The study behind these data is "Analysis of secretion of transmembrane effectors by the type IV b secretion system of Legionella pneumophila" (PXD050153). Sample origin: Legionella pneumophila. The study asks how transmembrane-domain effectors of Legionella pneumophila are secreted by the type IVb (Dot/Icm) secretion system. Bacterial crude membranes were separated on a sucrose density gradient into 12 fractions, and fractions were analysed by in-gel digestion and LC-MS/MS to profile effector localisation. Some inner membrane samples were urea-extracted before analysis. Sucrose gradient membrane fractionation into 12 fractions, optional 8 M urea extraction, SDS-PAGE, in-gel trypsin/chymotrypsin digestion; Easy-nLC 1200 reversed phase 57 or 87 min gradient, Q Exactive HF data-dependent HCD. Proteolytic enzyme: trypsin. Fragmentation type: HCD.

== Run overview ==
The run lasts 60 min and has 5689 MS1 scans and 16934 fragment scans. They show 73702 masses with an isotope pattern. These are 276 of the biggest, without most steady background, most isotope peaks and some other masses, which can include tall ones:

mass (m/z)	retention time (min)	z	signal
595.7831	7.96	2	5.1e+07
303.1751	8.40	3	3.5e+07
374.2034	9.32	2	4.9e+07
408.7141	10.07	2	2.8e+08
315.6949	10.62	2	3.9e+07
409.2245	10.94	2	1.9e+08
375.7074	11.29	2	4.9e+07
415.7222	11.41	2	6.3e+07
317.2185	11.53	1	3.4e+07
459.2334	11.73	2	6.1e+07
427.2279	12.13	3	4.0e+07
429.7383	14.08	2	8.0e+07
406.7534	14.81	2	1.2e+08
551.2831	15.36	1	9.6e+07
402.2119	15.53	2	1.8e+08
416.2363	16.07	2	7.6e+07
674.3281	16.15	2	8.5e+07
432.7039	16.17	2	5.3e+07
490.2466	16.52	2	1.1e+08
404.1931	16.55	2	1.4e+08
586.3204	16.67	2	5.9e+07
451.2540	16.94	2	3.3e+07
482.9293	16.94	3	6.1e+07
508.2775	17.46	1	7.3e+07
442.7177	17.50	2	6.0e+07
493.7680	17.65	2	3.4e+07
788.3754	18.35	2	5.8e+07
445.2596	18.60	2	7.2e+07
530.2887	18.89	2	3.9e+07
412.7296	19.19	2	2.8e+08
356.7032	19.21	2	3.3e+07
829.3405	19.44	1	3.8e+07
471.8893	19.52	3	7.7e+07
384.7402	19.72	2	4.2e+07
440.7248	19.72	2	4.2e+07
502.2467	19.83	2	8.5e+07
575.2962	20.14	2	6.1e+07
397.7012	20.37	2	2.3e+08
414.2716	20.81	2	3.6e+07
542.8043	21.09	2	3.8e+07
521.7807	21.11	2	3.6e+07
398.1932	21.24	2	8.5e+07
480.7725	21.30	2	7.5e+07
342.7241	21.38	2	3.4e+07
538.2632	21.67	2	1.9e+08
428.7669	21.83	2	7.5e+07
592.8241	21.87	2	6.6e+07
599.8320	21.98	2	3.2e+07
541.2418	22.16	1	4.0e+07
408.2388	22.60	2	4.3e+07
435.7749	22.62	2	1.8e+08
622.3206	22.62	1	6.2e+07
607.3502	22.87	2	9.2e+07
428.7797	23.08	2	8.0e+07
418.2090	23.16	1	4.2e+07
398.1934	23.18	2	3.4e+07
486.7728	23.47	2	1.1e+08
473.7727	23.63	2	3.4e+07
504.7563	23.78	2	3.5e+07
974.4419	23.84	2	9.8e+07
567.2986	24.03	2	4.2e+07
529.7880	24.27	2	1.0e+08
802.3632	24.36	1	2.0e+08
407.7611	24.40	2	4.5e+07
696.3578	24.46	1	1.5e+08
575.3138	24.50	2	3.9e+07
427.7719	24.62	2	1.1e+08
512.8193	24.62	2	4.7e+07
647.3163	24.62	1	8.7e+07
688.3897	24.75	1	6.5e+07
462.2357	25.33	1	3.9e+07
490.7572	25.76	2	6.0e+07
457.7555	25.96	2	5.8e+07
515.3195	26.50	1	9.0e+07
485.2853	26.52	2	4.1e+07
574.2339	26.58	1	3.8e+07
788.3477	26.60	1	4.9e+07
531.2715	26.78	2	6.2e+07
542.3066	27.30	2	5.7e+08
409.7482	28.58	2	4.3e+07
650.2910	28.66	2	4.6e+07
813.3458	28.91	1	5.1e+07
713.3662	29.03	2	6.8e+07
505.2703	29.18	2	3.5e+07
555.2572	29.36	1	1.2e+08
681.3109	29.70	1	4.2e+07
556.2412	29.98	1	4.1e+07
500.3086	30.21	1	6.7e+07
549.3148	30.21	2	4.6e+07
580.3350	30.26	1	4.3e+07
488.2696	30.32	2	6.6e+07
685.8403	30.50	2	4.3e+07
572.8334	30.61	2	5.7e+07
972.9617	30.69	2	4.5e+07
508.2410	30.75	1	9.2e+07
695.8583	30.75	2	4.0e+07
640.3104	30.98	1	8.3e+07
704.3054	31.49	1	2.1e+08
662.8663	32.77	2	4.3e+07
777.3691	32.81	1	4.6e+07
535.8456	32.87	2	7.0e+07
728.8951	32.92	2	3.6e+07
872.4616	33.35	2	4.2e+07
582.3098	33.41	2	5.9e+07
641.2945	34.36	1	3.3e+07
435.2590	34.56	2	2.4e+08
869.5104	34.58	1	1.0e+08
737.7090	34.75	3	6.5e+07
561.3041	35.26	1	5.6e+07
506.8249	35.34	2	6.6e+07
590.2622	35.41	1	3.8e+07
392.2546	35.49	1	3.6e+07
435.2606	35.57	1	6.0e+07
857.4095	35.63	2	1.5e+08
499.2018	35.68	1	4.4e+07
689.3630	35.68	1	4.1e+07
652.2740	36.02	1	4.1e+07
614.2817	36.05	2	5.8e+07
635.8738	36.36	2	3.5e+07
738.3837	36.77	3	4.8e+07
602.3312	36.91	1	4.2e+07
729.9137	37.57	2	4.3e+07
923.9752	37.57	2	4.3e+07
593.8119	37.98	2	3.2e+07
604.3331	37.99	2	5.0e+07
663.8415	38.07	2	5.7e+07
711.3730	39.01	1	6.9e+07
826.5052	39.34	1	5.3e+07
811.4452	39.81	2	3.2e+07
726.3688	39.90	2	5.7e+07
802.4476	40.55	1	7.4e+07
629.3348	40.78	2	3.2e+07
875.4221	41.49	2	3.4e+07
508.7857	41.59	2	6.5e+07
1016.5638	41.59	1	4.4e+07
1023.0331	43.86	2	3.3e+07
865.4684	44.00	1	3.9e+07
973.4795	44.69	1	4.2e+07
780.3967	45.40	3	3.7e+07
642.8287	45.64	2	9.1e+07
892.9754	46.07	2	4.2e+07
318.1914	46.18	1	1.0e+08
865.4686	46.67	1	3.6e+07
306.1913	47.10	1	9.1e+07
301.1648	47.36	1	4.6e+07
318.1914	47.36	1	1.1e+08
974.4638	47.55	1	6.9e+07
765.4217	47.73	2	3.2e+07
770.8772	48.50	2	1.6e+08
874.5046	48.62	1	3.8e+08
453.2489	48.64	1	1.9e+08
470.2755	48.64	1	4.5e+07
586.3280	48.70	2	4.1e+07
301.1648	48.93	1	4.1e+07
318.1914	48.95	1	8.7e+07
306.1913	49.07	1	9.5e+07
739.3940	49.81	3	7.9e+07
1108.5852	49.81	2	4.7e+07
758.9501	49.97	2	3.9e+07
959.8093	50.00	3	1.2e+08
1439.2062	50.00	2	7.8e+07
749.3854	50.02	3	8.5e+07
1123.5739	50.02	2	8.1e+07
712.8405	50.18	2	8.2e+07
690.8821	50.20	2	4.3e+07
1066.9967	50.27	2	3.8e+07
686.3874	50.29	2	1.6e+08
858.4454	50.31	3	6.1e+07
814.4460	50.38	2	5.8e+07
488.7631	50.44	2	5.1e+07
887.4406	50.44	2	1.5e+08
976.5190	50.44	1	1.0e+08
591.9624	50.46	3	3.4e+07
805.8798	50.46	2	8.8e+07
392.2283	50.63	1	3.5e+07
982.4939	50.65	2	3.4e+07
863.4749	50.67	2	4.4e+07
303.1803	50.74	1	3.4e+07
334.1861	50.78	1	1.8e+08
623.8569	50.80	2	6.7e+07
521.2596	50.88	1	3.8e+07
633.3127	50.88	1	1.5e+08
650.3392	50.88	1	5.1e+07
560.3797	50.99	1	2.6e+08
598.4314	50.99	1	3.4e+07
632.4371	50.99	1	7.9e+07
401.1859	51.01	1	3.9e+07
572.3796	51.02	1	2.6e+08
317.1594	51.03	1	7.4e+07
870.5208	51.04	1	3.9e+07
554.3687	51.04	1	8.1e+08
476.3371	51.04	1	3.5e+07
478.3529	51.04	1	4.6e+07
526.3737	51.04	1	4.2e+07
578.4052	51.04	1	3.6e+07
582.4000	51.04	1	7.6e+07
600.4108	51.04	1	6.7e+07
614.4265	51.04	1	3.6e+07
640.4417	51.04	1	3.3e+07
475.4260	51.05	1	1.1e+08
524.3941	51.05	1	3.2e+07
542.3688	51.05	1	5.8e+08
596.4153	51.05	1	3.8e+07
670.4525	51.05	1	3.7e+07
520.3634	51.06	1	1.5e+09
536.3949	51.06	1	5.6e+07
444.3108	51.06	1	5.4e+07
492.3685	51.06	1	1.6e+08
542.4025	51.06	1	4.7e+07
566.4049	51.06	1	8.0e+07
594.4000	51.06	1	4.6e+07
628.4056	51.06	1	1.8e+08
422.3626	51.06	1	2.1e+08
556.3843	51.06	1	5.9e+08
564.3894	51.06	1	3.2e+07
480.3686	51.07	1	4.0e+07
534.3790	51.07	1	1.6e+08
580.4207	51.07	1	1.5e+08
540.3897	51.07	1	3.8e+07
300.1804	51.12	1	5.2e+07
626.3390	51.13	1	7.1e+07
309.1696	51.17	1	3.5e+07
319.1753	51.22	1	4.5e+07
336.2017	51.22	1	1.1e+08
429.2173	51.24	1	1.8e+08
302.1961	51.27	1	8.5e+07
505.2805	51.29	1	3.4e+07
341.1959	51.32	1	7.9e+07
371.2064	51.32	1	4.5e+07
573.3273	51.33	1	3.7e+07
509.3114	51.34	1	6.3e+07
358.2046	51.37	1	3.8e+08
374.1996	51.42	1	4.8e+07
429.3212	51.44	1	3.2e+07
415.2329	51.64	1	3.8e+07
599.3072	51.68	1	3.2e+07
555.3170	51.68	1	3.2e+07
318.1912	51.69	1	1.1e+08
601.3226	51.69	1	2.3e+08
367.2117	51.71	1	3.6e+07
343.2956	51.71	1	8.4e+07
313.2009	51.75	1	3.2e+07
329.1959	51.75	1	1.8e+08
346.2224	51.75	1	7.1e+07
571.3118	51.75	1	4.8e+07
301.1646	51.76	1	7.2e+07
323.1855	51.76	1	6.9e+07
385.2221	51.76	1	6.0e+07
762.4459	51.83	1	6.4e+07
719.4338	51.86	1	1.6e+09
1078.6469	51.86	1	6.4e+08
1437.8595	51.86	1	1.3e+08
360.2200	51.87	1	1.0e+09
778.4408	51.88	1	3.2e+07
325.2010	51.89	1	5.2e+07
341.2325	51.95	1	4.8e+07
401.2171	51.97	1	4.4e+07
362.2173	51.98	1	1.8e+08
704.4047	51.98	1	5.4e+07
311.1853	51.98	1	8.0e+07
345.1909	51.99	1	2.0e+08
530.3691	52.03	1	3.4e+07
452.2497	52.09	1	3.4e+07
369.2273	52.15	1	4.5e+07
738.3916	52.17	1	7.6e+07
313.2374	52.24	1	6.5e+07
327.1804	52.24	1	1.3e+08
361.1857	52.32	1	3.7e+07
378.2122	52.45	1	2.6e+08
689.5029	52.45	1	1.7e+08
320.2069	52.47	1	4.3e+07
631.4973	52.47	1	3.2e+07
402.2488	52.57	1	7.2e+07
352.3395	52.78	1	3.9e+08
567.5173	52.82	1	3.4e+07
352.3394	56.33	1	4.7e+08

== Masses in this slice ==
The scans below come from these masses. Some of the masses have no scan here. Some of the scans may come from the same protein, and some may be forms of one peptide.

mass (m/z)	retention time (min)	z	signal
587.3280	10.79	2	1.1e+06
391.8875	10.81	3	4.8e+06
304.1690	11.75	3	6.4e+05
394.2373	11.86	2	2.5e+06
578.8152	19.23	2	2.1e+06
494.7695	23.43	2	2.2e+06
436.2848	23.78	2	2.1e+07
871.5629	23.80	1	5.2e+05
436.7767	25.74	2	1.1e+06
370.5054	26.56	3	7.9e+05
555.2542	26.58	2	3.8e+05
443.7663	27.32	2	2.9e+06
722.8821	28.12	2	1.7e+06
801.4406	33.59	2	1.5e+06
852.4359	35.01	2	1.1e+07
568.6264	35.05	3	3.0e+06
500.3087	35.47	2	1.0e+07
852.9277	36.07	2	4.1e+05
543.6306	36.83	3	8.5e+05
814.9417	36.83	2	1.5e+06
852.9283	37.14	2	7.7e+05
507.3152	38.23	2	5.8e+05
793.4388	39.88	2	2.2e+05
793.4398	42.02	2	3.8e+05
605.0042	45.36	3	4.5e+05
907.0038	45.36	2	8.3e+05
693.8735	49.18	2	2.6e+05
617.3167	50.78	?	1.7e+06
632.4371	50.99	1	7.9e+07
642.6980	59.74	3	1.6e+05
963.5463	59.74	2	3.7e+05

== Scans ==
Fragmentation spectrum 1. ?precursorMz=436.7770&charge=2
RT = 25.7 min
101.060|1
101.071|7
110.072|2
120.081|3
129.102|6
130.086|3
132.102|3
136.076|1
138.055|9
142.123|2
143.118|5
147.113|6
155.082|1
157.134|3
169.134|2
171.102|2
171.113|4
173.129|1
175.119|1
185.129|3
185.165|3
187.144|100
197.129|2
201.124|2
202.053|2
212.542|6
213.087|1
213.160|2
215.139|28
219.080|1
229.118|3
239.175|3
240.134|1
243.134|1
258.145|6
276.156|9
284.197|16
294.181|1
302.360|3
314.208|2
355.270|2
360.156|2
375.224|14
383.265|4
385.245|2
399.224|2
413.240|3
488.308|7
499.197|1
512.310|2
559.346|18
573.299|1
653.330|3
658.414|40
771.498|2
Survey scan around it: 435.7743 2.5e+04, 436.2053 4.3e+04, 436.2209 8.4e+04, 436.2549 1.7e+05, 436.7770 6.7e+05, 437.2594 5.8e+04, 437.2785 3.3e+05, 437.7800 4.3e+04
Call: TLVAIVQ(+0.98)K (0.99)
Interpreted peaks: 129.102 [y1-H2O], 130.086 [y1-NH3], 143.118 [internal-VA-CO], 147.113 [y1], 157.134 [internal-AI-CO], 171.113 [internal-VA], 185.129 [internal-AI], 185.165 [internal-LV-CO], 187.144 [a2], 197.129 [b2-H2O], 201.124 [internal-VQ(+0.98)-CO], 213.160 [internal-LV], 215.139 [b2], 229.118 [internal-VQ(+0.98)], 258.145 [y2-H2O], 276.156 [y2], 284.197 [internal-LVA], 314.208 [b3], 375.224 [y3], 383.265 [internal-VAIV], 385.245 [b4], 413.240 [internal-AIVQ(+0.98)], 488.308 [y4], 559.346 [y5], 658.414 [y6], 771.498 [y7]

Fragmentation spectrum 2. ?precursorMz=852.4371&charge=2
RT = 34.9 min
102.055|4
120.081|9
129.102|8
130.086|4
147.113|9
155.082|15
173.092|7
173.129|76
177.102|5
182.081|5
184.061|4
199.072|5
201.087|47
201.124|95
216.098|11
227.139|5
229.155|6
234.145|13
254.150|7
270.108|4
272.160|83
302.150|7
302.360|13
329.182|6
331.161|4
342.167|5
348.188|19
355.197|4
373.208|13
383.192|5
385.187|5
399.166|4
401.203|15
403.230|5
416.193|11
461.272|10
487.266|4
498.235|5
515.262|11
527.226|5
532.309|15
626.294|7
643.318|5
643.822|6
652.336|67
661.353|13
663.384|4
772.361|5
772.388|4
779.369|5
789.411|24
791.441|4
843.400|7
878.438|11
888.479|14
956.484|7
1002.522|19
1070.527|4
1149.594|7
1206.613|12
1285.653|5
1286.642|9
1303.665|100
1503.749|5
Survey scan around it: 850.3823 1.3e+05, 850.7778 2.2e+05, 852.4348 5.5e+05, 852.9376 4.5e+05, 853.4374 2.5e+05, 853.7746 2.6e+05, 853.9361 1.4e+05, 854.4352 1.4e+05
Call: SIAEPGFNVQEALNSK (0.99)
Interpreted peaks: 102.055 [imm. E], 120.081 [imm. F], 129.102 [y1-H2O], 130.086 [y1-NH3], 147.113 [y1], 155.082 [internal-PG], 173.092 [internal-AE-CO], 173.129 [a2], 201.087 [internal-AE], 201.124 [b2], 234.145 [y2], 254.150 [b3-H2O], 272.160 [b3], 302.150 [internal-PGF], 331.161 [y3-NH3], 348.188 [y3], 373.208 [a4], 383.192 [b4-H2O], 401.203 [b4], 416.193 [internal-PGFN], 461.272 [y4], 515.262 [internal-PGFNV], 532.309 [y5], 643.318 [internal-PGFNVQ], 643.822 [y12-NH3++], 652.336 [y12++], 661.353 [y6], 772.388 [y7-NH3], 789.411 [y7], 888.479 [y8], 1002.522 [y9], 1149.594 [y10], 1206.613 [y11], 1285.653 [y12-H2O], 1286.642 [y12-NH3], 1303.665 [y12], 1503.749 [y14]

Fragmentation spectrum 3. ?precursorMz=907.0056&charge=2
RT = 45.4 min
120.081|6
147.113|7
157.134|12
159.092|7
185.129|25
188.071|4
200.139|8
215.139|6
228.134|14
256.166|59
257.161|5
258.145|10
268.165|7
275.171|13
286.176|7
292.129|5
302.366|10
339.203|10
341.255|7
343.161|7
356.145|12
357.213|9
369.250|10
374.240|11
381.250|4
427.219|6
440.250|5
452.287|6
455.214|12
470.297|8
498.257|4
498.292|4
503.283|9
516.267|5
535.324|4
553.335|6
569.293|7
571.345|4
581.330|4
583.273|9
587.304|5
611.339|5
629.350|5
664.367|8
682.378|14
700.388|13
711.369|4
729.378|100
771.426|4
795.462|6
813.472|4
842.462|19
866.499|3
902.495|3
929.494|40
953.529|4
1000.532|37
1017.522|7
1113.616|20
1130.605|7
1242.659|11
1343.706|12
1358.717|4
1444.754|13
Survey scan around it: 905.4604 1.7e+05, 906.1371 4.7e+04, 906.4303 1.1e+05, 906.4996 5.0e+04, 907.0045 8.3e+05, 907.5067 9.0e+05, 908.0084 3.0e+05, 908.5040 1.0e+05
Call: ALALTTELASLPEEVQK (0.99)
Interpreted peaks: 147.113 [y1], 157.134 [a2], 185.129 [b2], 200.139 [internal-VQ-CO], 215.139 [internal-LT], 228.134 [internal-VQ], 256.166 [b3], 257.161 [y2-H2O], 258.145 [y2-NH3], 268.165 [internal-ALT-H2O], 275.171 [y2], 286.176 [internal-ALT], 341.255 [a4], 356.145 [internal-PEE], 357.213 [y3-NH3], 369.250 [b4], 374.240 [y3], 427.219 [internal-SLPE], 452.287 [b5-H2O], 455.214 [internal-PEEV], 470.297 [b5], 503.283 [y4], 553.335 [b6-H2O], 571.345 [b6], 583.273 [internal-PEEVQ], 682.378 [b7-H2O], 700.388 [b7], 711.369 [y6-H2O], 729.378 [y6], 795.462 [b8-H2O], 813.472 [b8], 842.462 [y7], 866.499 [b9-H2O], 929.494 [y8], 953.529 [b10-H2O], 1000.532 [y9], 1113.616 [y10], 1242.659 [y11], 1343.706 [y12], 1444.754 [y13]

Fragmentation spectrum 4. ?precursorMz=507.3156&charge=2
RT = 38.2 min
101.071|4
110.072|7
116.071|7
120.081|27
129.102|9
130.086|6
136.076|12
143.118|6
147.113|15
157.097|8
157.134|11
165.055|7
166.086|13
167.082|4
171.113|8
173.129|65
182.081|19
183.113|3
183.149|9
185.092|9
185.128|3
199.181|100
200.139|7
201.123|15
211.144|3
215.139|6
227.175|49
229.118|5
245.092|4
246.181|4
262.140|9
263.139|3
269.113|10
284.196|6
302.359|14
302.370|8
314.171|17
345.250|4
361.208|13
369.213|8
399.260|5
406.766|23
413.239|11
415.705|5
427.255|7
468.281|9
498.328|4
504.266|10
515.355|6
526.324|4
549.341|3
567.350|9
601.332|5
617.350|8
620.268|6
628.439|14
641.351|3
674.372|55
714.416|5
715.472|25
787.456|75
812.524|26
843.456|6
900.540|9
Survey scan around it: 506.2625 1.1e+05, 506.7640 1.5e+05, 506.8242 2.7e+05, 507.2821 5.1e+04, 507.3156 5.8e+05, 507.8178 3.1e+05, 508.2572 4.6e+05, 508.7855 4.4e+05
Call: LLIGLE(+14.02)VDK (0.90)
Interpreted peaks: 129.102 [y1-H2O], 130.086 [y1-NH3], 143.118 [internal-IG-CO], 147.113 [y1], 171.113 [internal-IG], 199.181 [a2], 227.175 [b2], 262.140 [y2], 284.196 [internal-LIG], 314.171 [internal-GLE(+14.02)], 361.208 [y3], 413.239 [internal-GLE(+14.02)V], 427.255 [internal-IGLE(+14.02)], 504.266 [y4], 617.350 [y5], 674.372 [y6], 787.456 [y7], 900.540 [y8]

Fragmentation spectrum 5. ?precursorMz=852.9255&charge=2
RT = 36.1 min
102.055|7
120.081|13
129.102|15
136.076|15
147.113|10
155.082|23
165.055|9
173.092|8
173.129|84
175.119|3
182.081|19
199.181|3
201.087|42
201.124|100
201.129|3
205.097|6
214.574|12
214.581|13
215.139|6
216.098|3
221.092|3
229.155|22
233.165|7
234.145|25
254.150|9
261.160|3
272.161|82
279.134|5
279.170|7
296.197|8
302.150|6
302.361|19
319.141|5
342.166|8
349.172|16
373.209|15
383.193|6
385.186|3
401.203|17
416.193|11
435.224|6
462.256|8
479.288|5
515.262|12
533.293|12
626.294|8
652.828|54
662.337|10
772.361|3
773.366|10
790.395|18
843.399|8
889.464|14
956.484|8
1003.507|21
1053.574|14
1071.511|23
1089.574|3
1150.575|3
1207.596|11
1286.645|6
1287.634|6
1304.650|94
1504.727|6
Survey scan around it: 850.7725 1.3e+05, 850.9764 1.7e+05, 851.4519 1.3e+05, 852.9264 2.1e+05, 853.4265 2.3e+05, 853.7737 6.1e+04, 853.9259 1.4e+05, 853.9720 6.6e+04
Against scan 2, the neutral mass is about 0.98 Da heavier. Shared peaks include scan 2's b2, b3, b4, y1 and y2. Shifted by that mass: that scan's y3 to 349.172, y4 to 462.256, y5 to 533.293, y6 to 662.337, y7 to 790.395.
Call: SIAEPGFNVQEALN(+0.98)SK (0.99)
Interpreted peaks: 102.055 [imm. E], 120.081 [imm. F], 129.102 [y1-H2O], 147.113 [y1], 155.082 [internal-PG], 173.092 [internal-AE-CO], 173.129 [a2], 201.087 [internal-AE], 201.124 [b2], 205.097 [internal-GF], 234.145 [y2], 254.150 [b3-H2O], 272.161 [b3], 302.150 [internal-PGF], 319.141 [internal-GFN], 349.172 [y3], 373.209 [a4], 383.193 [b4-H2O], 401.203 [b4], 416.193 [internal-PGFN], 462.256 [y4], 515.262 [internal-PGFNV], 533.293 [y5], 652.828 [y12++], 662.337 [y6], 773.366 [y7-NH3], 790.395 [y7], 889.464 [y8], 1003.507 [y9], 1150.575 [y10], 1207.596 [y11], 1286.645 [y12-H2O], 1287.634 [y12-NH3], 1304.650 [y12], 1504.727 [y14]

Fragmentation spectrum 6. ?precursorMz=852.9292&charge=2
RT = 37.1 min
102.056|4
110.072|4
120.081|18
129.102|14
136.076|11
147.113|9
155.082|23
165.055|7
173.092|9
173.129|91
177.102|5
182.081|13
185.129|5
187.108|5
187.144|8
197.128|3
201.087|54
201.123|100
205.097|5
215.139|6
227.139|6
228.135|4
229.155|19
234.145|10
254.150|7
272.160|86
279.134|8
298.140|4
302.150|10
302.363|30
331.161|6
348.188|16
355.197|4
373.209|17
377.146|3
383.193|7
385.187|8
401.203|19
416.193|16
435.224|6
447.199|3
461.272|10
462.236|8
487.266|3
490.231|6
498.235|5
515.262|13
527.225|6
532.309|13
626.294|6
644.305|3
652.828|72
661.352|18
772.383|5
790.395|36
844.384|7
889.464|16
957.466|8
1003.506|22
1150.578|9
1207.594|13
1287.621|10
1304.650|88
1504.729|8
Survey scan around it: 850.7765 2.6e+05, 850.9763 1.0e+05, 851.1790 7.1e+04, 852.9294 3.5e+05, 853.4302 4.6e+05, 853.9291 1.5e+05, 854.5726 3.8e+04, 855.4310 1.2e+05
The same precursor as scan 5. A modification may sit on another residue here, which would move the fragments between the two sites. The peaks in common include scan 5's y7, y8, y9, y10, y11, y12, y12++ and y14.
Call: SIAEPGFNVQ(+0.98)EALNSK (0.99)
Interpreted peaks: 102.056 [imm. E], 120.081 [imm. F], 129.102 [y1-H2O], 147.113 [y1], 155.082 [internal-PG], 173.092 [internal-AE-CO], 173.129 [a2], 177.102 [internal-GF-CO], 185.129 [internal-IA], 201.087 [internal-AE], 201.123 [b2], 205.097 [internal-GF], 228.135 [internal-LN], 234.145 [y2], 254.150 [b3-H2O], 272.160 [b3], 298.140 [internal-AEP], 302.150 [internal-PGF], 331.161 [y3-NH3], 348.188 [y3], 373.209 [a4], 383.193 [b4-H2O], 401.203 [b4], 416.193 [internal-PGFN], 461.272 [y4], 490.231 [internal-FNVQ(+0.98)], 515.262 [internal-PGFNV], 532.309 [y5], 644.305 [internal-PGFNVQ(+0.98)], 652.828 [y12++], 661.352 [y6], 772.383 [y7-H2O], 790.395 [y7], 889.464 [y8], 1003.506 [y9], 1150.578 [y10], 1207.594 [y11], 1287.621 [y12-NH3], 1304.650 [y12], 1504.729 [y14]

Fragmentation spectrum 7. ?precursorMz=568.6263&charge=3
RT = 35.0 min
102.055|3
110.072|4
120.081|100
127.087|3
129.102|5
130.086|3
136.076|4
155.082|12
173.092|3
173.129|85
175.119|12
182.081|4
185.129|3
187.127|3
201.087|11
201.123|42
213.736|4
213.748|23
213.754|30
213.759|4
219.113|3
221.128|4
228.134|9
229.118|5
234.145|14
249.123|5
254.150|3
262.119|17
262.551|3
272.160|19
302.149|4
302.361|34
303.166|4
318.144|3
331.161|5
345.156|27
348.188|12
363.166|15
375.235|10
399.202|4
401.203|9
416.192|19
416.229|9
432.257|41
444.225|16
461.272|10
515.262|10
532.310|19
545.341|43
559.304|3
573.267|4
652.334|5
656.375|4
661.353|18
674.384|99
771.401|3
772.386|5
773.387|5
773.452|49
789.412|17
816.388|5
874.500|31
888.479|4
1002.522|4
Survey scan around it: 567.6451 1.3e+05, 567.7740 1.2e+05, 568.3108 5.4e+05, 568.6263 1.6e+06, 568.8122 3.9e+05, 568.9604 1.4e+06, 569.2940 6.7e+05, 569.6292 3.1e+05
The same neutral mass as scan 2, at another charge and at about the same time. The peaks in common include scan 2's y3, y4, y5, y6, y7, y8, y9 and y12++.
Call: SIAEPGFNVQEALNSK (0.99)
Interpreted peaks: 102.055 [imm. E], 120.081 [imm. F], 129.102 [y1-H2O], 130.086 [y1-NH3], 173.129 [a2], 201.123 [b2], 234.145 [y2], 254.150 [b3-H2O], 272.160 [b3], 302.149 [internal-PGF], 331.161 [y3-NH3], 348.188 [y3], 401.203 [b4], 416.192 [internal-PGFN], 461.272 [y4], 515.262 [internal-PGFNV], 532.310 [y5], 652.334 [y12++], 661.353 [y6], 771.401 [y7-H2O], 772.386 [y7-NH3], 789.412 [y7], 816.388 [b8], 888.479 [y8], 1002.522 [y9]

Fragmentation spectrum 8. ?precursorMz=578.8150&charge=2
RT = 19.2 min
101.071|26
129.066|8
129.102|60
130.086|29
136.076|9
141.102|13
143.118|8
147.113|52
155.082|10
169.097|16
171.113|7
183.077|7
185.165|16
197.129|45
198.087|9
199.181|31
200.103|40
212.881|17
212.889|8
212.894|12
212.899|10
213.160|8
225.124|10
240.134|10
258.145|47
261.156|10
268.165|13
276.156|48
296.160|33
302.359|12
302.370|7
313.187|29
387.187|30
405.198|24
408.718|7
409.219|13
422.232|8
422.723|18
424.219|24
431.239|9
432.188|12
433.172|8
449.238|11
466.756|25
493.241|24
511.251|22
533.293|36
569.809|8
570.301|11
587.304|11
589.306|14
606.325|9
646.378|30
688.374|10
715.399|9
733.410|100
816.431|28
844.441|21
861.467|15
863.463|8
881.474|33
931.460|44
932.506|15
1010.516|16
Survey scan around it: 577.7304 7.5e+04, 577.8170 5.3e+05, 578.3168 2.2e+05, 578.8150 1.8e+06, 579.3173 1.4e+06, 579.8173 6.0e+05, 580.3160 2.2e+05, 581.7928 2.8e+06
Call: (-17.03)-QIAQSLKEEK (0.99)
Interpreted peaks: 101.071 [imm. Q], 129.102 [y1-H2O], 130.086 [y1-NH3], 147.113 [y1], 197.129 [a2], 200.103 [internal-AQ], 225.124 [b2], 258.145 [y2-H2O], 268.165 [a3], 276.156 [y2], 296.160 [b3], 313.187 [internal-IAQ], 387.187 [y3-H2O], 405.198 [y3], 422.232 [y7-H2O++], 422.723 [y7-NH3++], 424.219 [b4], 431.239 [y7++], 466.756 [y8++], 493.241 [b5-H2O], 511.251 [b5], 533.293 [y4], 569.809 [p-H2O++], 570.301 [p-NH3++], 606.325 [b6-H2O], 646.378 [y5], 715.399 [y6-H2O], 733.410 [y6], 844.441 [y7-NH3], 861.467 [y7], 863.463 [b8-H2O], 881.474 [b8], 932.506 [y8], 1010.516 [b9]
Further peaks fit a co-eluting peptide: LIDGAVVNGSGR, charge 2, m/z 579.32; its peaks: 589.306 [y6], 688.374 [y7], 816.431 [y9], 931.460 [y10]

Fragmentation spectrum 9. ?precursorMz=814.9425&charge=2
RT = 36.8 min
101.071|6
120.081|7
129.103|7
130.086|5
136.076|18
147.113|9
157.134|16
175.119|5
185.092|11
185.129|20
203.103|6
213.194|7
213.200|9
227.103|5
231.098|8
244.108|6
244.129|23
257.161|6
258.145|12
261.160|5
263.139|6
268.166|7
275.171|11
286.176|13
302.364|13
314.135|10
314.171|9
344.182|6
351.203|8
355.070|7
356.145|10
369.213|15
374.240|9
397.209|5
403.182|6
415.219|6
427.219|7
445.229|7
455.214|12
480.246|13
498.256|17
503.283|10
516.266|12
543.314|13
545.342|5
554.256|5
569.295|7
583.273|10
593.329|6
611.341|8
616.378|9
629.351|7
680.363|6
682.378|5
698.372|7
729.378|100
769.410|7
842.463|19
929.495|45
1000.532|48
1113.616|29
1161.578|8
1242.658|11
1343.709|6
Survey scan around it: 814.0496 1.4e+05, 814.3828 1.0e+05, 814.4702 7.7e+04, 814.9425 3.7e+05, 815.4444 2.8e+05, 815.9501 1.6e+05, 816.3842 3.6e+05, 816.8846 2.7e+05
Against scan 3, this peptide measures about 184.13 Da lighter. The peaks in common include scan 3's y4, y6, y7, y8, y9, y10, y11 and y12. Shifted by that mass: that scan's b5 to 286.176 (b3 here), b7 to 516.266 (b5 here), b8 to 629.351 (b6 here).
Call: ALTTELASLPEEVQK (0.99)
Interpreted peaks: 101.071 [imm. Q], 129.103 [y1-H2O], 130.086 [y1-NH3], 147.113 [y1], 157.134 [a2], 185.092 [internal-TT-H2O], 185.129 [b2], 203.103 [internal-TT], 227.103 [internal-PE], 231.098 [internal-TE], 257.161 [y2-H2O], 258.145 [y2-NH3], 268.166 [b3-H2O], 275.171 [y2], 286.176 [b3], 314.171 [internal-ELA], 344.182 [internal-TEL], 356.145 [internal-PEE], 369.213 [b4-H2O], 374.240 [y3], 415.219 [internal-TELA], 427.219 [internal-SLPE], 445.229 [internal-LTTE], 455.214 [internal-PEEV], 498.256 [b5-H2O], 503.283 [y4], 516.266 [b5], 583.273 [internal-PEEVQ], 611.341 [b6-H2O], 629.351 [b6], 682.378 [b7-H2O], 729.378 [y6], 769.410 [b8-H2O], 842.463 [y7], 929.495 [y8], 1000.532 [y9], 1113.616 [y10], 1242.658 [y11], 1343.709 [y12]

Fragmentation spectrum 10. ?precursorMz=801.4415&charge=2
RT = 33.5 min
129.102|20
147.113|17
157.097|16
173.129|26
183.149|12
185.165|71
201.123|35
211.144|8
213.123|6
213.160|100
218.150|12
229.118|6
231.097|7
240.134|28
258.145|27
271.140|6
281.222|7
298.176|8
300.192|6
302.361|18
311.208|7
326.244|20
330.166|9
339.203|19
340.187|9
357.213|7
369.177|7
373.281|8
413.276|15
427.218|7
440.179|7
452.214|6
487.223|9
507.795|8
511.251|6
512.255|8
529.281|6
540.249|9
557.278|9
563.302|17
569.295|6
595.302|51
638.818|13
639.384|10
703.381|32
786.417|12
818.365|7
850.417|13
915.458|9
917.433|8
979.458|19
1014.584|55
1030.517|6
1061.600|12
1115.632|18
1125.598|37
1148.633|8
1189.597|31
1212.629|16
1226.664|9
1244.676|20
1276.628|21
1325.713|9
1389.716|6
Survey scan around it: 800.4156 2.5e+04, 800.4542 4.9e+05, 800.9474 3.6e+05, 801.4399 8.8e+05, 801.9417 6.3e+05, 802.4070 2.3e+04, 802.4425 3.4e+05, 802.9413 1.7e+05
Call: VIISPLEM(+15.99)PM(+15.99)QLAK (0.90)
Interpreted peaks: 129.102 [y1-H2O], 147.113 [y1], 183.149 [internal-PL-CO], 185.165 [a2], 201.123 [y2-NH3], 211.144 [internal-PL], 213.160 [b2], 218.150 [y2], 298.176 [internal-ISP], 326.244 [b3], 340.187 [internal-PLE], 413.276 [b4], 427.218 [internal-SPLE], 487.223 [internal-PLEM(+15.99)], 557.278 [internal-PM(+15.99)QLA], 563.302 [y10-CH4SO++], 595.302 [y10++], 638.818 [y11++], 639.384 [y6-CH4SO], 703.381 [y6], 786.417 [y7-CH4SO], 850.417 [y7], 915.458 [y8-CH4SO], 979.458 [y8], 1125.598 [y10-CH4SO], 1189.597 [y10], 1212.629 [y11-CH4SO], 1276.628 [y11], 1325.713 [y12-CH4SO], 1389.716 [y12]

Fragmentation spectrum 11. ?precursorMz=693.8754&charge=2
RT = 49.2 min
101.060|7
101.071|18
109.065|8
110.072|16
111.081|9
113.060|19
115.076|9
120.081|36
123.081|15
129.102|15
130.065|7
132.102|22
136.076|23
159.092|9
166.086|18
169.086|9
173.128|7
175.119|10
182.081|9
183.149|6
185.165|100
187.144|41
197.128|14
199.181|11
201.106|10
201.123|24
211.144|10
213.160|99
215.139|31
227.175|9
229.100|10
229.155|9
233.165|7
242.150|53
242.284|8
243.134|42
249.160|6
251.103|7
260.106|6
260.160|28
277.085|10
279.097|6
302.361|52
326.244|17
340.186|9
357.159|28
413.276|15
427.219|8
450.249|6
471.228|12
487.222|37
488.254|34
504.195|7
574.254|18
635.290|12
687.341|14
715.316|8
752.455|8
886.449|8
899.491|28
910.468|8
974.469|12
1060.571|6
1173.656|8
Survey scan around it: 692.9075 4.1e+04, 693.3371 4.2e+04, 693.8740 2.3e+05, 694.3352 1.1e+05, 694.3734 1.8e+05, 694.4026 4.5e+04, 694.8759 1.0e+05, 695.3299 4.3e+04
Relative to scan 10, this peptide measures about 215.13 Da lighter. Recurring here: that scan's b2, b3 and b4. Moved by the same mass: that scan's y6 to 488.254 (y4 here), y7 to 635.290 (y5 here), y10 to 974.469 (y8 here).
Call: VIISPLEM(+15.99)PMQL (0.99)
Interpreted peaks: 101.071 [imm. Q], 132.102 [y1], 185.165 [a2], 213.160 [b2], 242.150 [y2-H2O], 243.134 [y2-NH3], 260.160 [y2], 326.244 [b3], 340.186 [internal-PLE], 357.159 [internal-PMQ], 413.276 [b4], 427.219 [internal-SPLE], 471.228 [y4-NH3], 487.222 [internal-PLEM(+15.99)], 488.254 [y4], 504.195 [internal-M(+15.99)PMQ], 635.290 [y5], 715.316 [internal-PLEM(+15.99)PM], 752.455 [b7], 899.491 [b8], 910.468 [y8-CH4SO], 974.469 [y8]

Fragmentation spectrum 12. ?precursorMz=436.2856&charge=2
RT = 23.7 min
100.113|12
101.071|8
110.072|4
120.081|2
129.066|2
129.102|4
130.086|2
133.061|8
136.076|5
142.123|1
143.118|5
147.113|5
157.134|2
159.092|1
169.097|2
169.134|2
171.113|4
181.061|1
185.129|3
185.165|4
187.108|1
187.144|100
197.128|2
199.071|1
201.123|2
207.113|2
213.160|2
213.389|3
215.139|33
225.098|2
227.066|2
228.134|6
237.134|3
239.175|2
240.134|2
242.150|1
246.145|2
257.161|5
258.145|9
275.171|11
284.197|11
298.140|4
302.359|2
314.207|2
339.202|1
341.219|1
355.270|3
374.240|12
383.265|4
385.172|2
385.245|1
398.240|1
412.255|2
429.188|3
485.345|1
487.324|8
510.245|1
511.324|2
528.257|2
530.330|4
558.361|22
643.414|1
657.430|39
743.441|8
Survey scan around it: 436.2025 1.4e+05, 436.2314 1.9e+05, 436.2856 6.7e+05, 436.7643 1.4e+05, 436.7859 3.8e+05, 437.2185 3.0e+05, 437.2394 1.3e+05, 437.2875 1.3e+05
Against scan 1, this peptide measures about 0.98 Da lighter. The peaks in common include that scan's b2, b3, b4 and y1. Shifted by that mass: that scan's y2 to 275.171, y3 to 374.240, y4 to 487.324, y5 to 558.361, y6 to 657.430.
Call: TLVAIVQK (0.99)
Interpreted peaks: 101.071 [imm. Q], 129.102 [y1-H2O], 130.086 [y1-NH3], 143.118 [internal-VA-CO], 147.113 [y1], 157.134 [internal-AI-CO], 171.113 [internal-VA], 185.129 [internal-AI], 185.165 [internal-LV-CO], 187.144 [a2], 197.128 [b2-H2O], 213.160 [internal-LV], 215.139 [b2], 228.134 [internal-VQ], 257.161 [y2-H2O], 258.145 [y2-NH3], 275.171 [y2], 284.197 [internal-LVA], 314.207 [b3], 341.219 [internal-IVQ], 374.240 [y3], 383.265 [internal-VAIV], 385.245 [b4], 412.255 [internal-AIVQ], 487.324 [y4], 558.361 [y5], 657.430 [y6]

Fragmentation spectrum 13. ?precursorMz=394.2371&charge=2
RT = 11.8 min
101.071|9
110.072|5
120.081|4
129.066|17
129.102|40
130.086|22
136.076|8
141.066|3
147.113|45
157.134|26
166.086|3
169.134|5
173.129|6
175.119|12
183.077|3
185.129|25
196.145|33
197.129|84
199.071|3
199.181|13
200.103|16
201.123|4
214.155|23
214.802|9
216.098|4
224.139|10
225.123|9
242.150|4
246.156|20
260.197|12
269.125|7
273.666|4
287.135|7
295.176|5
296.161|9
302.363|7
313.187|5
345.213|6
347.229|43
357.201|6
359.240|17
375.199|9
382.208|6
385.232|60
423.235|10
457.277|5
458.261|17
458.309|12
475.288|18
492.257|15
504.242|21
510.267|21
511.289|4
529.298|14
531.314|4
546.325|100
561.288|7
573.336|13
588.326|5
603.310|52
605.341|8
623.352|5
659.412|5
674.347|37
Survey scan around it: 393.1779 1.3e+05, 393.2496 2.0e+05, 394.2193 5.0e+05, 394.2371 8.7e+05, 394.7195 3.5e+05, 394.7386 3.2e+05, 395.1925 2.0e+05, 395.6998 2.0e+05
Call: QIAQSLK (0.99)
Interpreted peaks: 101.071 [a1], 129.102 [y1-H2O], 130.086 [y1-NH3], 147.113 [y1], 157.134 [internal-IA-CO], 173.129 [internal-SL-CO], 185.129 [internal-IA], 200.103 [internal-AQ], 201.123 [internal-SL], 214.155 [a2], 216.098 [internal-QS], 224.139 [b2-H2O], 225.123 [b2-NH3], 242.150 [b2], 260.197 [y2], 269.125 [internal-AQS-H2O], 273.666 [y5++], 287.135 [internal-AQS], 295.176 [b3-H2O], 296.161 [b3-NH3], 313.187 [b3], 347.229 [y3], 385.232 [p-H2O++], 423.235 [b4-H2O], 457.277 [y4-H2O], 458.261 [y4-NH3], 475.288 [y4], 510.267 [b5-H2O], 529.298 [y5-NH3], 546.325 [y5], 623.352 [b6-H2O], 659.412 [y6]

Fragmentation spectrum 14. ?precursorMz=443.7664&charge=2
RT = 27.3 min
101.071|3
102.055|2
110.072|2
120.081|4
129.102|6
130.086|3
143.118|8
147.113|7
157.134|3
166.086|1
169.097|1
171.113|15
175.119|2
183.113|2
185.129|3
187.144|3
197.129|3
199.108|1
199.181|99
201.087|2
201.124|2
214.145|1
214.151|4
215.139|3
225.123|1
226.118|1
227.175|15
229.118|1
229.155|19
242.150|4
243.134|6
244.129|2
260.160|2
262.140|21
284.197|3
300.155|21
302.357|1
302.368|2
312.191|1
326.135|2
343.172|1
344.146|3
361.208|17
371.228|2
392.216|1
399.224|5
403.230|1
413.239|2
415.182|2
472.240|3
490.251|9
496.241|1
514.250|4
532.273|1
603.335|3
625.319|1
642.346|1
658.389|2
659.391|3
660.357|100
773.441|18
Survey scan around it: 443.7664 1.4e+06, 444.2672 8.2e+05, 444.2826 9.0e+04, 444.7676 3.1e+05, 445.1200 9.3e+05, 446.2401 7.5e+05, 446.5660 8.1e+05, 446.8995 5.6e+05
Against scan 4, the neutral mass is about 127.10 Da lighter. The peaks in common include scan 4's b2, y1, y2 and y3. Moved by the same mass: scan 4's y5 to 490.251 (y4 here), y7 to 660.357 (y6 here), y8 to 773.441 (y7 here).
Call: LIGLEVDK (0.99)
Interpreted peaks: 102.055 [imm. E], 129.102 [y1-H2O], 130.086 [y1-NH3], 143.118 [internal-IG-CO], 147.113 [y1], 171.113 [internal-IG], 199.181 [a2], 201.124 [internal-EV-CO], 215.139 [internal-LE-CO], 225.123 [internal-LE-H2O], 227.175 [b2], 229.118 [internal-EV], 243.134 [internal-LE], 244.129 [y2-H2O], 262.140 [y2], 284.197 [b3], 300.155 [internal-GLE], 326.135 [internal-EVD-H2O], 344.146 [internal-EVD], 361.208 [y3], 399.224 [internal-GLEV], 413.239 [internal-IGLE], 472.240 [y4-H2O], 490.251 [y4], 603.335 [y5], 642.346 [y6-H2O], 660.357 [y6], 773.441 [y7]

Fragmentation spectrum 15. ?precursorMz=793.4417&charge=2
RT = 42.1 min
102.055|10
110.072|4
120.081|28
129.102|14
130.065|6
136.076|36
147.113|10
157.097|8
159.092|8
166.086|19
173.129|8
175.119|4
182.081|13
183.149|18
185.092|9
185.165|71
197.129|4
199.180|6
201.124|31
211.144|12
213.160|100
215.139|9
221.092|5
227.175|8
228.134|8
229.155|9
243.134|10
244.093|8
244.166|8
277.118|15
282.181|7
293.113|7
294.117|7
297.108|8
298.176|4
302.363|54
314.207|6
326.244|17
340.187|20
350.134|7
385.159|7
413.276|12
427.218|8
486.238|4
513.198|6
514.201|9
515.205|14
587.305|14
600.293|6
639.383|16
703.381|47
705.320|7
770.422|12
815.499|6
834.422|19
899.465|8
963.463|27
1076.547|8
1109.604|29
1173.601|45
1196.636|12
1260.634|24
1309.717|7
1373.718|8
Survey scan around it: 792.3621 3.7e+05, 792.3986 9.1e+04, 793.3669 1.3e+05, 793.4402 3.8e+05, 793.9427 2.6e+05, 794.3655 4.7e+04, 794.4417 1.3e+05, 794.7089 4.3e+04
Relative to scan 10, the neutral mass is about 16.00 Da lighter. Shared peaks include that scan's b2, b3, b4, y1 and y6. Shifted by that mass, divided by the ion's charge: scan 10's y7 to 834.422, y8 to 963.463, y10 to 1173.601, y10++ to 587.305, y11 to 1260.634.
Call: VIISPLEMPM(+15.99)QLAK (0.99)
Interpreted peaks: 102.055 [imm. E], 129.102 [y1-H2O], 147.113 [y1], 157.097 [internal-SP-CO], 183.149 [internal-PL-CO], 185.092 [internal-SP], 185.165 [a2], 199.180 [internal-II-CO], 201.124 [y2-NH3], 211.144 [internal-PL], 213.160 [b2], 215.139 [internal-LE-CO], 227.175 [internal-II], 243.134 [internal-LE], 298.176 [internal-ISP], 314.207 [y3-NH3], 326.244 [b3], 340.187 [internal-PLE], 413.276 [b4], 427.218 [internal-SPLE], 486.238 [internal-PM(+15.99)QL], 587.305 [y10++], 639.383 [y6-CH4SO], 703.381 [y6], 770.422 [y7-CH4SO], 834.422 [y7], 899.465 [y8-CH4SO], 963.463 [y8], 1076.547 [y9], 1109.604 [y10-CH4SO], 1173.601 [y10], 1196.636 [y11-CH4SO], 1260.634 [y11], 1309.717 [y12-CH4SO], 1373.718 [y12]

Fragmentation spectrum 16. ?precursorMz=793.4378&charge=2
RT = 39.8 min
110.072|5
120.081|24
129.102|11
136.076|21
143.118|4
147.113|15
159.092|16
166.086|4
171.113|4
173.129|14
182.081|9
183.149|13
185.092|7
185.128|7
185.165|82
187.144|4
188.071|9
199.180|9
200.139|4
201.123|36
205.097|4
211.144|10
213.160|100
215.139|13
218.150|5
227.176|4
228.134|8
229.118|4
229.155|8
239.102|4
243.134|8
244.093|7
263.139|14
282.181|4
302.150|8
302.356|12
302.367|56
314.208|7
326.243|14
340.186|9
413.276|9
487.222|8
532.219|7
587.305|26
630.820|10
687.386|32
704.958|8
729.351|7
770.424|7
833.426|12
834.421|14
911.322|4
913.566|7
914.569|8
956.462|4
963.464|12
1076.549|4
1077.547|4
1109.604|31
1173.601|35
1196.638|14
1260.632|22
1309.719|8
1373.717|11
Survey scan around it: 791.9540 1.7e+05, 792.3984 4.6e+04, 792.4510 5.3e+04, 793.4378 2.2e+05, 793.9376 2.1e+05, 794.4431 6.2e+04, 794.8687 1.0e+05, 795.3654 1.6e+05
Same precursor as scan 15, but 2 min earlier. A modification may sit on another residue here, which would move the fragments between the two sites. Shared peaks include scan 15's y1, y7, y8, y9, y10, y10++, y11 and y12.
Call: VIISPLEM(+15.99)PMQLAK (0.98)
Interpreted peaks: 129.102 [y1-H2O], 147.113 [y1], 183.149 [internal-PL-CO], 185.092 [internal-SP], 185.128 [internal-LA], 185.165 [a2], 199.180 [internal-II-CO], 200.139 [y2-H2O], 201.123 [y2-NH3], 211.144 [internal-PL], 213.160 [b2], 215.139 [internal-LE-CO], 218.150 [y2], 227.176 [internal-II], 243.134 [internal-LE], 314.208 [y3-NH3], 326.243 [b3], 340.186 [internal-PLE], 413.276 [b4], 487.222 [internal-PLEM(+15.99)], 587.305 [y10++], 630.820 [y11++], 687.386 [y6], 770.424 [y7-CH4SO], 834.421 [y7], 963.464 [y8], 1076.549 [y9], 1077.547 [y9 iso1], 1109.604 [y10-CH4SO], 1173.601 [y10], 1196.638 [y11-CH4SO], 1260.632 [y11], 1309.719 [y12-CH4SO], 1373.717 [y12]

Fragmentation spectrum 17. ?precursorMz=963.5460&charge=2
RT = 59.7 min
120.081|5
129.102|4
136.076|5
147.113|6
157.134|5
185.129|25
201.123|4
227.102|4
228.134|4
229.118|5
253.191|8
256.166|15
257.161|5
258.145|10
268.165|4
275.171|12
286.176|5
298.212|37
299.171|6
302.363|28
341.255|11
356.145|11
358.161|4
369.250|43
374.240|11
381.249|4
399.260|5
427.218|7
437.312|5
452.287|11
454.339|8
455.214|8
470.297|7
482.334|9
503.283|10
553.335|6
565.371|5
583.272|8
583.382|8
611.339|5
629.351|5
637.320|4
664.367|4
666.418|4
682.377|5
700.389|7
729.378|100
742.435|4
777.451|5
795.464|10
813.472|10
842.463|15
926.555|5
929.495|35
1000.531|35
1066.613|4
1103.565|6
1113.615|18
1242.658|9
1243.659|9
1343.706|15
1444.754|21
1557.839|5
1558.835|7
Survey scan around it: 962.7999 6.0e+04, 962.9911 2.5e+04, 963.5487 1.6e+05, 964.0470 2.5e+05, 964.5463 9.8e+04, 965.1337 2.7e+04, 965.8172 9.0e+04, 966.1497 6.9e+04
Compared with scan 3, this peptide measures about 113.08 Da heavier. Recurring here: that scan's y6, y7, y8, y9, y10, y11, y12 and y13. Shifted by that mass: scan 3's b2 to 298.212 (b3 here), b3 to 369.250 (b4 here), b4 to 482.334 (b5 here), b5 to 583.382 (b6 here), b7 to 813.472 (b8 here).
Call: LALALTTELASLPEEVQK (0.99)
Interpreted peaks: 129.102 [y1-H2O], 147.113 [y1], 157.134 [a2], 185.129 [b2], 201.123 [internal-SL], 227.102 [internal-PE], 228.134 [internal-VQ], 229.118 [internal-EV], 256.166 [internal-ALA], 257.161 [y2-H2O], 258.145 [y2-NH3], 268.165 [internal-ALT-H2O], 275.171 [y2], 286.176 [internal-ALT], 298.212 [b3], 341.255 [a4], 356.145 [internal-PEE], 358.161 [internal-EEV], 369.250 [b4], 374.240 [y3], 399.260 [internal-LALT], 427.218 [internal-SLPE], 454.339 [a5], 455.214 [internal-PEEV], 482.334 [b5], 503.283 [y4], 565.371 [b6-H2O], 583.272 [internal-PEEVQ], 583.382 [b6], 666.418 [b7-H2O], 729.378 [y6], 795.464 [b8-H2O], 813.472 [b8], 842.463 [y7], 926.555 [b9], 929.495 [y8], 1000.531 [y9], 1066.613 [b11-H2O], 1113.615 [y10], 1242.658 [y11], 1243.659 [y11 iso1], 1343.706 [y12], 1444.754 [y13], 1557.839 [y14], 1558.835 [y14 iso1]

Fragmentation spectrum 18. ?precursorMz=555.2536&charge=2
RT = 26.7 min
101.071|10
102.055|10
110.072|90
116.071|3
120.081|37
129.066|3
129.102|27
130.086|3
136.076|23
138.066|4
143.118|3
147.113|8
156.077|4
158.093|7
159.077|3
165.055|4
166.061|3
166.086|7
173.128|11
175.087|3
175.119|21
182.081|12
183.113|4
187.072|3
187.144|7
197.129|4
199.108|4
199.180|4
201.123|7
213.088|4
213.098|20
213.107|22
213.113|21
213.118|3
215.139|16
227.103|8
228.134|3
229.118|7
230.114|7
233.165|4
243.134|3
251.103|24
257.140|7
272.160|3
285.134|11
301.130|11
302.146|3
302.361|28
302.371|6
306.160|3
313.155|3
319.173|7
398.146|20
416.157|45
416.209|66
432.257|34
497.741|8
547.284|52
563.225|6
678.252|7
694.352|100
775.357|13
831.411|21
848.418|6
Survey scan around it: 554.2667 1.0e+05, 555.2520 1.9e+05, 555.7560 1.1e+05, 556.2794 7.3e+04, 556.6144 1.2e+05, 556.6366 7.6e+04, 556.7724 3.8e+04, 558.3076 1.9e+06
Call: DYHFDLSGR (0.99)
Interpreted peaks: 110.072 [imm. H], 120.081 [imm. F], 136.076 [imm. Y], 158.093 [y1-NH3], 173.128 [internal-LS-CO], 175.119 [y1], 183.113 [internal-LS-H2O], 201.123 [internal-LS], 229.118 [internal-DL], 251.103 [a2], 257.140 [internal-HF-CO], 285.134 [internal-HF], 301.130 [internal-YH], 302.146 [y3-NH3], 319.173 [y3], 398.146 [b3-H2O], 416.157 [b3], 416.209 [y7++], 432.257 [y4], 497.741 [y8++], 547.284 [y5], 563.225 [b4], 678.252 [b5], 694.352 [y6], 831.411 [y7]

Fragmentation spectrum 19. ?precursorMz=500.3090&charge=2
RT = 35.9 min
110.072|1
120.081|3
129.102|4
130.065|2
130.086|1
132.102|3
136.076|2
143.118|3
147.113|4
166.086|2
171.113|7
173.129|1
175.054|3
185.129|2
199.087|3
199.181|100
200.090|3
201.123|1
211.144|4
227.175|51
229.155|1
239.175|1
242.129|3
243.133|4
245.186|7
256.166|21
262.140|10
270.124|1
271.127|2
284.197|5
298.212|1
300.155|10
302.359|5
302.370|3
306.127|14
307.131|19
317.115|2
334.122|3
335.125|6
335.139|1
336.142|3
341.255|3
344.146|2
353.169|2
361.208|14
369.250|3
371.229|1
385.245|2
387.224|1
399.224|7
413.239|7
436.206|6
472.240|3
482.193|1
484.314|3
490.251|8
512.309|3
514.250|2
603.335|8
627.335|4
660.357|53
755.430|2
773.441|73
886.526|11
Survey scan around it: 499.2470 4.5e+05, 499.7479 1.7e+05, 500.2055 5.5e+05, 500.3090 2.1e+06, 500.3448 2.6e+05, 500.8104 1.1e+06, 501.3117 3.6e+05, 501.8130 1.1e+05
Against scan 4, the neutral mass is about 14.01 Da lighter. The peaks in common include scan 4's b2, y1, y2 and y3. Moved by the same mass: that scan's y4 to 490.251, y5 to 603.335, y6 to 660.357, y7 to 773.441, y8 to 886.526.
Call: LLIGLEVDK (0.99)
Interpreted peaks: 129.102 [y1-H2O], 130.086 [y1-NH3], 143.118 [internal-IG-CO], 147.113 [y1], 171.113 [internal-IG], 199.181 [a2], 227.175 [b2], 243.133 [internal-LE], 262.140 [y2], 284.197 [internal-LIG], 300.155 [internal-GLE], 344.146 [internal-EVD], 361.208 [y3], 387.224 [y7++], 399.224 [internal-GLEV], 413.239 [internal-IGLE], 472.240 [y4-H2O], 490.251 [y4], 603.335 [y5], 660.357 [y6], 755.430 [y7-H2O], 773.441 [y7], 886.526 [y8]

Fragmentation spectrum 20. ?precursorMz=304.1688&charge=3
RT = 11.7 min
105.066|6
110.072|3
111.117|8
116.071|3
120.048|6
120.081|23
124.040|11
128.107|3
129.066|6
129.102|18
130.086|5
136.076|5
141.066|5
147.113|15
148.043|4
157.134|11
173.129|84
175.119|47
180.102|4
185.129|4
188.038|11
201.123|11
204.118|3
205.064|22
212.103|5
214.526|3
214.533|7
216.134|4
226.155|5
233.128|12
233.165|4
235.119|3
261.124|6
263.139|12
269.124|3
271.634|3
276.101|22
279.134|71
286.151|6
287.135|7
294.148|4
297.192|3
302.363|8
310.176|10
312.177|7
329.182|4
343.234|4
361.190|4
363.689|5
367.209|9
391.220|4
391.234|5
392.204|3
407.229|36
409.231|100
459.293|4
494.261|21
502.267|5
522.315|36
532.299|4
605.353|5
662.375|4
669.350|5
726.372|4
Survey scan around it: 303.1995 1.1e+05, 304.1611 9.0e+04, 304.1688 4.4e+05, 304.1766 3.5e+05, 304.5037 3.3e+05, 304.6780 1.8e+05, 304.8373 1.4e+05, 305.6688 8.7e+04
Call: IAGM(+15.99)LPHR (0.99)
Interpreted peaks: 110.072 [imm. H], 157.134 [a2], 175.119 [y1], 185.129 [b2], 276.101 [internal-AGM(+15.99)], 312.177 [y2], 363.689 [y6++], 391.220 [y3-H2O], 392.204 [y3-NH3], 409.231 [y3], 502.267 [b5], 522.315 [y4], 605.353 [y5-CH4SO], 662.375 [y6-CH4SO], 669.350 [y5], 726.372 [y6]

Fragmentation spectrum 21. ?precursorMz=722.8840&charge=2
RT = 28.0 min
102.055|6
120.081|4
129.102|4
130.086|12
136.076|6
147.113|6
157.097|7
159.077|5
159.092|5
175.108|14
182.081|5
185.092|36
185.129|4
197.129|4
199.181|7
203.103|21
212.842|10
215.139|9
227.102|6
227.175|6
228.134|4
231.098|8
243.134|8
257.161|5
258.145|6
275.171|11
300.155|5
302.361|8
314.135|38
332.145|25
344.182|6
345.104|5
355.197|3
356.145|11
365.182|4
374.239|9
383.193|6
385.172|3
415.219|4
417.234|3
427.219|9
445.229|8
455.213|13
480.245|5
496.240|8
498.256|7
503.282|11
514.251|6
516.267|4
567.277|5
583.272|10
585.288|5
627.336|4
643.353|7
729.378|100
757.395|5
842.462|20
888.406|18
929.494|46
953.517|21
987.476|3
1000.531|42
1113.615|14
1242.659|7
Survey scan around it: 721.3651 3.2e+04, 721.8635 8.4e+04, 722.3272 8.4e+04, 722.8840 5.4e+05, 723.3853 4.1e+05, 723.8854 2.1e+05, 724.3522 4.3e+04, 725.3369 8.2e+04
Relative to scan 9, the neutral mass is about 184.12 Da lighter. Recurring here: scan 9's y3, y4, y6, y7, y8, y9, y10 and y11. Moved by the same mass: that scan's b5 to 332.145 (b3 here), b6 to 445.229 (b4 here).
Call: TTELASLPEEVQK (0.99)
Interpreted peaks: 102.055 [imm. E], 129.102 [y1-H2O], 130.086 [y1-NH3], 147.113 [y1], 159.077 [internal-AS], 175.108 [a2], 185.092 [b2-H2O], 185.129 [internal-LA], 203.103 [b2], 215.139 [internal-EL-CO], 227.102 [internal-PE], 228.134 [internal-VQ], 231.098 [internal-TE], 243.134 [internal-EL], 257.161 [y2-H2O], 258.145 [y2-NH3], 275.171 [y2], 314.135 [b3-H2O], 332.145 [b3], 344.182 [internal-TEL], 356.145 [internal-PEE], 374.239 [y3], 415.219 [internal-TELA], 417.234 [a4], 427.219 [b4-H2O], 445.229 [b4], 455.213 [internal-PEEV], 498.256 [b5-H2O], 503.282 [y4], 516.267 [b5], 583.272 [internal-PEEVQ], 585.288 [b6-H2O], 729.378 [y6], 842.462 [y7], 929.494 [y8], 1000.531 [y9], 1113.615 [y10], 1242.659 [y11]

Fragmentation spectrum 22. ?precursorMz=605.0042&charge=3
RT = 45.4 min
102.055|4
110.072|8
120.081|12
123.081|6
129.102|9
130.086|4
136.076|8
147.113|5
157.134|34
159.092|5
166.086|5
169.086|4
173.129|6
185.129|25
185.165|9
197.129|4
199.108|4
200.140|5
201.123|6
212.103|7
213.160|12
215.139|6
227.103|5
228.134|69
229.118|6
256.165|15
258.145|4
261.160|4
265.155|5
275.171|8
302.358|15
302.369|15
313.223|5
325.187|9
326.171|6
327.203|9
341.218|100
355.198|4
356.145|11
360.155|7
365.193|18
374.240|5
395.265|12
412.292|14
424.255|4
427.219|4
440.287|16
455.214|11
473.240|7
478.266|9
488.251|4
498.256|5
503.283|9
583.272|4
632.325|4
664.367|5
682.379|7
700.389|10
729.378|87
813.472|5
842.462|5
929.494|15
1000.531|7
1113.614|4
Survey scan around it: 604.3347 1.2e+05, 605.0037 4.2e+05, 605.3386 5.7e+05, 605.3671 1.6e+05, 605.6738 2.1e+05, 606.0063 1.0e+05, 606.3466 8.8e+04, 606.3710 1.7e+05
The same neutral mass as scan 3, at another charge and at about the same time. Recurring here: scan 3's y2, y3, y4, y6, y7, y8, y9 and y10.
Call: ALALTTELASLPEEVQK (0.99)
Interpreted peaks: 102.055 [imm. E], 129.102 [y1-H2O], 130.086 [y1-NH3], 147.113 [y1], 157.134 [a2], 185.129 [b2], 256.165 [b3], 258.145 [y2-NH3], 275.171 [y2], 356.145 [internal-PEE], 365.193 [y6++], 374.240 [y3], 427.219 [internal-SLPE], 455.214 [internal-PEEV], 503.283 [y4], 583.272 [internal-PEEVQ], 632.325 [y5], 682.379 [b7-H2O], 700.389 [b7], 729.378 [y6], 813.472 [b8], 842.462 [y7], 929.494 [y8], 1000.531 [y9], 1113.614 [y10]

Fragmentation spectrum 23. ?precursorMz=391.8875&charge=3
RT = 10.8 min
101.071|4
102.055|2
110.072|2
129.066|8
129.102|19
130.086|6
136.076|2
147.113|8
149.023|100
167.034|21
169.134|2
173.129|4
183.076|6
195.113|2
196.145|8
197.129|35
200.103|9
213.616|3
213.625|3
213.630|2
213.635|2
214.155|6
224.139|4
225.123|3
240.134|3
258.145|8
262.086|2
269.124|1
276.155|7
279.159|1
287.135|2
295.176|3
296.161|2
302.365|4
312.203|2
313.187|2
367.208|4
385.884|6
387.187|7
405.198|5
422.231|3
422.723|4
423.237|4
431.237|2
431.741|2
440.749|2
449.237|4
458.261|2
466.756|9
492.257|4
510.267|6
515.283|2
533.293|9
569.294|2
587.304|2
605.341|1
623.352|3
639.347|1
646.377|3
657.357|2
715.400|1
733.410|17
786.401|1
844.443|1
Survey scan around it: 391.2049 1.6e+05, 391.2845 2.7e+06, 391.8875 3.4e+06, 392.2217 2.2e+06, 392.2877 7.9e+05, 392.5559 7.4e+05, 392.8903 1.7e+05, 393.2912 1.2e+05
Against scan 8, the neutral mass is about 17.03 Da heavier. The peaks in common include scan 8's y1, y2, y3, y4, y5, y6, y7++ and y8++. Moved by the same mass: that scan's b3 to 313.187.
Call: QIAQSLKEEK (0.99)
Interpreted peaks: 101.071 [a1], 102.055 [imm. E], 129.102 [y1-H2O], 130.086 [y1-NH3], 147.113 [y1], 214.155 [a2], 224.139 [b2-H2O], 225.123 [b2-NH3], 258.145 [y2-H2O], 269.124 [internal-AQS-H2O], 276.155 [y2], 287.135 [internal-AQS], 295.176 [b3-H2O], 296.161 [b3-NH3], 313.187 [b3], 367.208 [y6++], 385.884 [p-H2O+++], 387.187 [y3-H2O], 405.198 [y3], 422.231 [y7-H2O++], 422.723 [y7-NH3++], 423.237 [b4-H2O], 431.237 [y7++], 431.741 [y7++ iso1], 440.749 [b8-H2O++], 458.261 [internal-SLKE], 466.756 [y8++], 510.267 [b5-H2O], 515.283 [y4-H2O], 533.293 [y4], 623.352 [b6-H2O], 646.377 [y5], 715.400 [y6-H2O], 733.410 [y6], 844.443 [y7-NH3]

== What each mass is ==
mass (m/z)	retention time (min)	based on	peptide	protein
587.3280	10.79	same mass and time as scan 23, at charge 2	QIAQSLKEEK	NADH-quinone oxidoreductase (A0AAN5PEI8)
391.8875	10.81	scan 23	QIAQSLKEEK	NADH-quinone oxidoreductase (A0AAN5PEI8)
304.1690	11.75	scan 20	IAGM(+15.99)LPHR	NADH-quinone oxidoreductase (A0AAN5PEI8)
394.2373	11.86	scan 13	QIAQSLK	NADH-quinone oxidoreductase (A0AAN5PEI8)
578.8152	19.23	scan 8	(-17.03)-QIAQSLKEEK	NADH-quinone oxidoreductase (A0AAN5PEI8)
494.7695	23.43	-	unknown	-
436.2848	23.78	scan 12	TLVAIVQK	NADH-quinone oxidoreductase (A0AAN5PEI8)
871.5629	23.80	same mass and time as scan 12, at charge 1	TLVAIVQK	NADH-quinone oxidoreductase (A0AAN5PEI8)
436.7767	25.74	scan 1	TLVAIVQ(+0.98)K	NADH-quinone oxidoreductase (A0AAN5PEI8)
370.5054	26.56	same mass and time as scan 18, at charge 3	DYHFDLSGR	NADH-quinone oxidoreductase (A0AAN5PEI8)
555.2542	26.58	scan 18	DYHFDLSGR	NADH-quinone oxidoreductase (A0AAN5PEI8)
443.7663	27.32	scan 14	LIGLEVDK	NADH-quinone oxidoreductase (A0AAN5PEI8)
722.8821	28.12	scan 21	TTELASLPEEVQK	NADH-quinone oxidoreductase (A0AAN5PEI8)
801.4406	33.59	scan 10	VIISPLEM(+15.99)PM(+15.99)QLAK	NADH-quinone oxidoreductase (A0AAN5PEI8)
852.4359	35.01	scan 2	SIAEPGFNVQEALNSK	NADH-quinone oxidoreductase (A0AAN5PEI8)
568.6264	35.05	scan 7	SIAEPGFNVQEALNSK	NADH-quinone oxidoreductase (A0AAN5PEI8)
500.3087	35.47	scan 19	LLIGLEVDK	NADH-quinone oxidoreductase (A0AAN5PEI8)
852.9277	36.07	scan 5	SIAEPGFNVQEALN(+0.98)SK	NADH-quinone oxidoreductase (A0AAN5PEI8)
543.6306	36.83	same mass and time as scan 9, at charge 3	ALTTELASLPEEVQK	NADH-quinone oxidoreductase (A0AAN5PEI8)
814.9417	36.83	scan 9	ALTTELASLPEEVQK	NADH-quinone oxidoreductase (A0AAN5PEI8)
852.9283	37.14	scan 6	SIAEPGFNVQ(+0.98)EALNSK	NADH-quinone oxidoreductase (A0AAN5PEI8)
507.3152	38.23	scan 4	LLIGLE(+14.02)VDK	NADH-quinone oxidoreductase (A0AAN5PEI8)
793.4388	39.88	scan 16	VIISPLEM(+15.99)PMQLAK	NADH-quinone oxidoreductase (A0AAN5PEI8)
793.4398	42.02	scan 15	VIISPLEMPM(+15.99)QLAK	NADH-quinone oxidoreductase (A0AAN5PEI8)
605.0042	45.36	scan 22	ALALTTELASLPEEVQK	NADH-quinone oxidoreductase (A0AAN5PEI8)
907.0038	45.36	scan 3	ALALTTELASLPEEVQK	NADH-quinone oxidoreductase (A0AAN5PEI8)
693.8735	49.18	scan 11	VIISPLEM(+15.99)PMQL	NADH-quinone oxidoreductase (A0AAN5PEI8)
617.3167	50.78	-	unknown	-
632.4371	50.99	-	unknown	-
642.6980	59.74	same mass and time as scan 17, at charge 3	LALALTTELASLPEEVQK	NADH-quinone oxidoreductase (A0AAN5PEI8)
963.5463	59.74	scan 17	LALALTTELASLPEEVQK	NADH-quinone oxidoreductase (A0AAN5PEI8)

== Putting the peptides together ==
- Scans 1, 2, 3, 4, 5, 6, 7, 8, 9, 10, 11, 12, 13, 14, 15, 16, 17, 18, 19, 20, 21, 22 and 23: 14 peptides of NADH-quinone oxidoreductase (JBJ86_04390, A0AAN5PEI8). These scans cover residues 411-460, 464-473, 493-500, 520-527 and 533-548 of its 783 residues.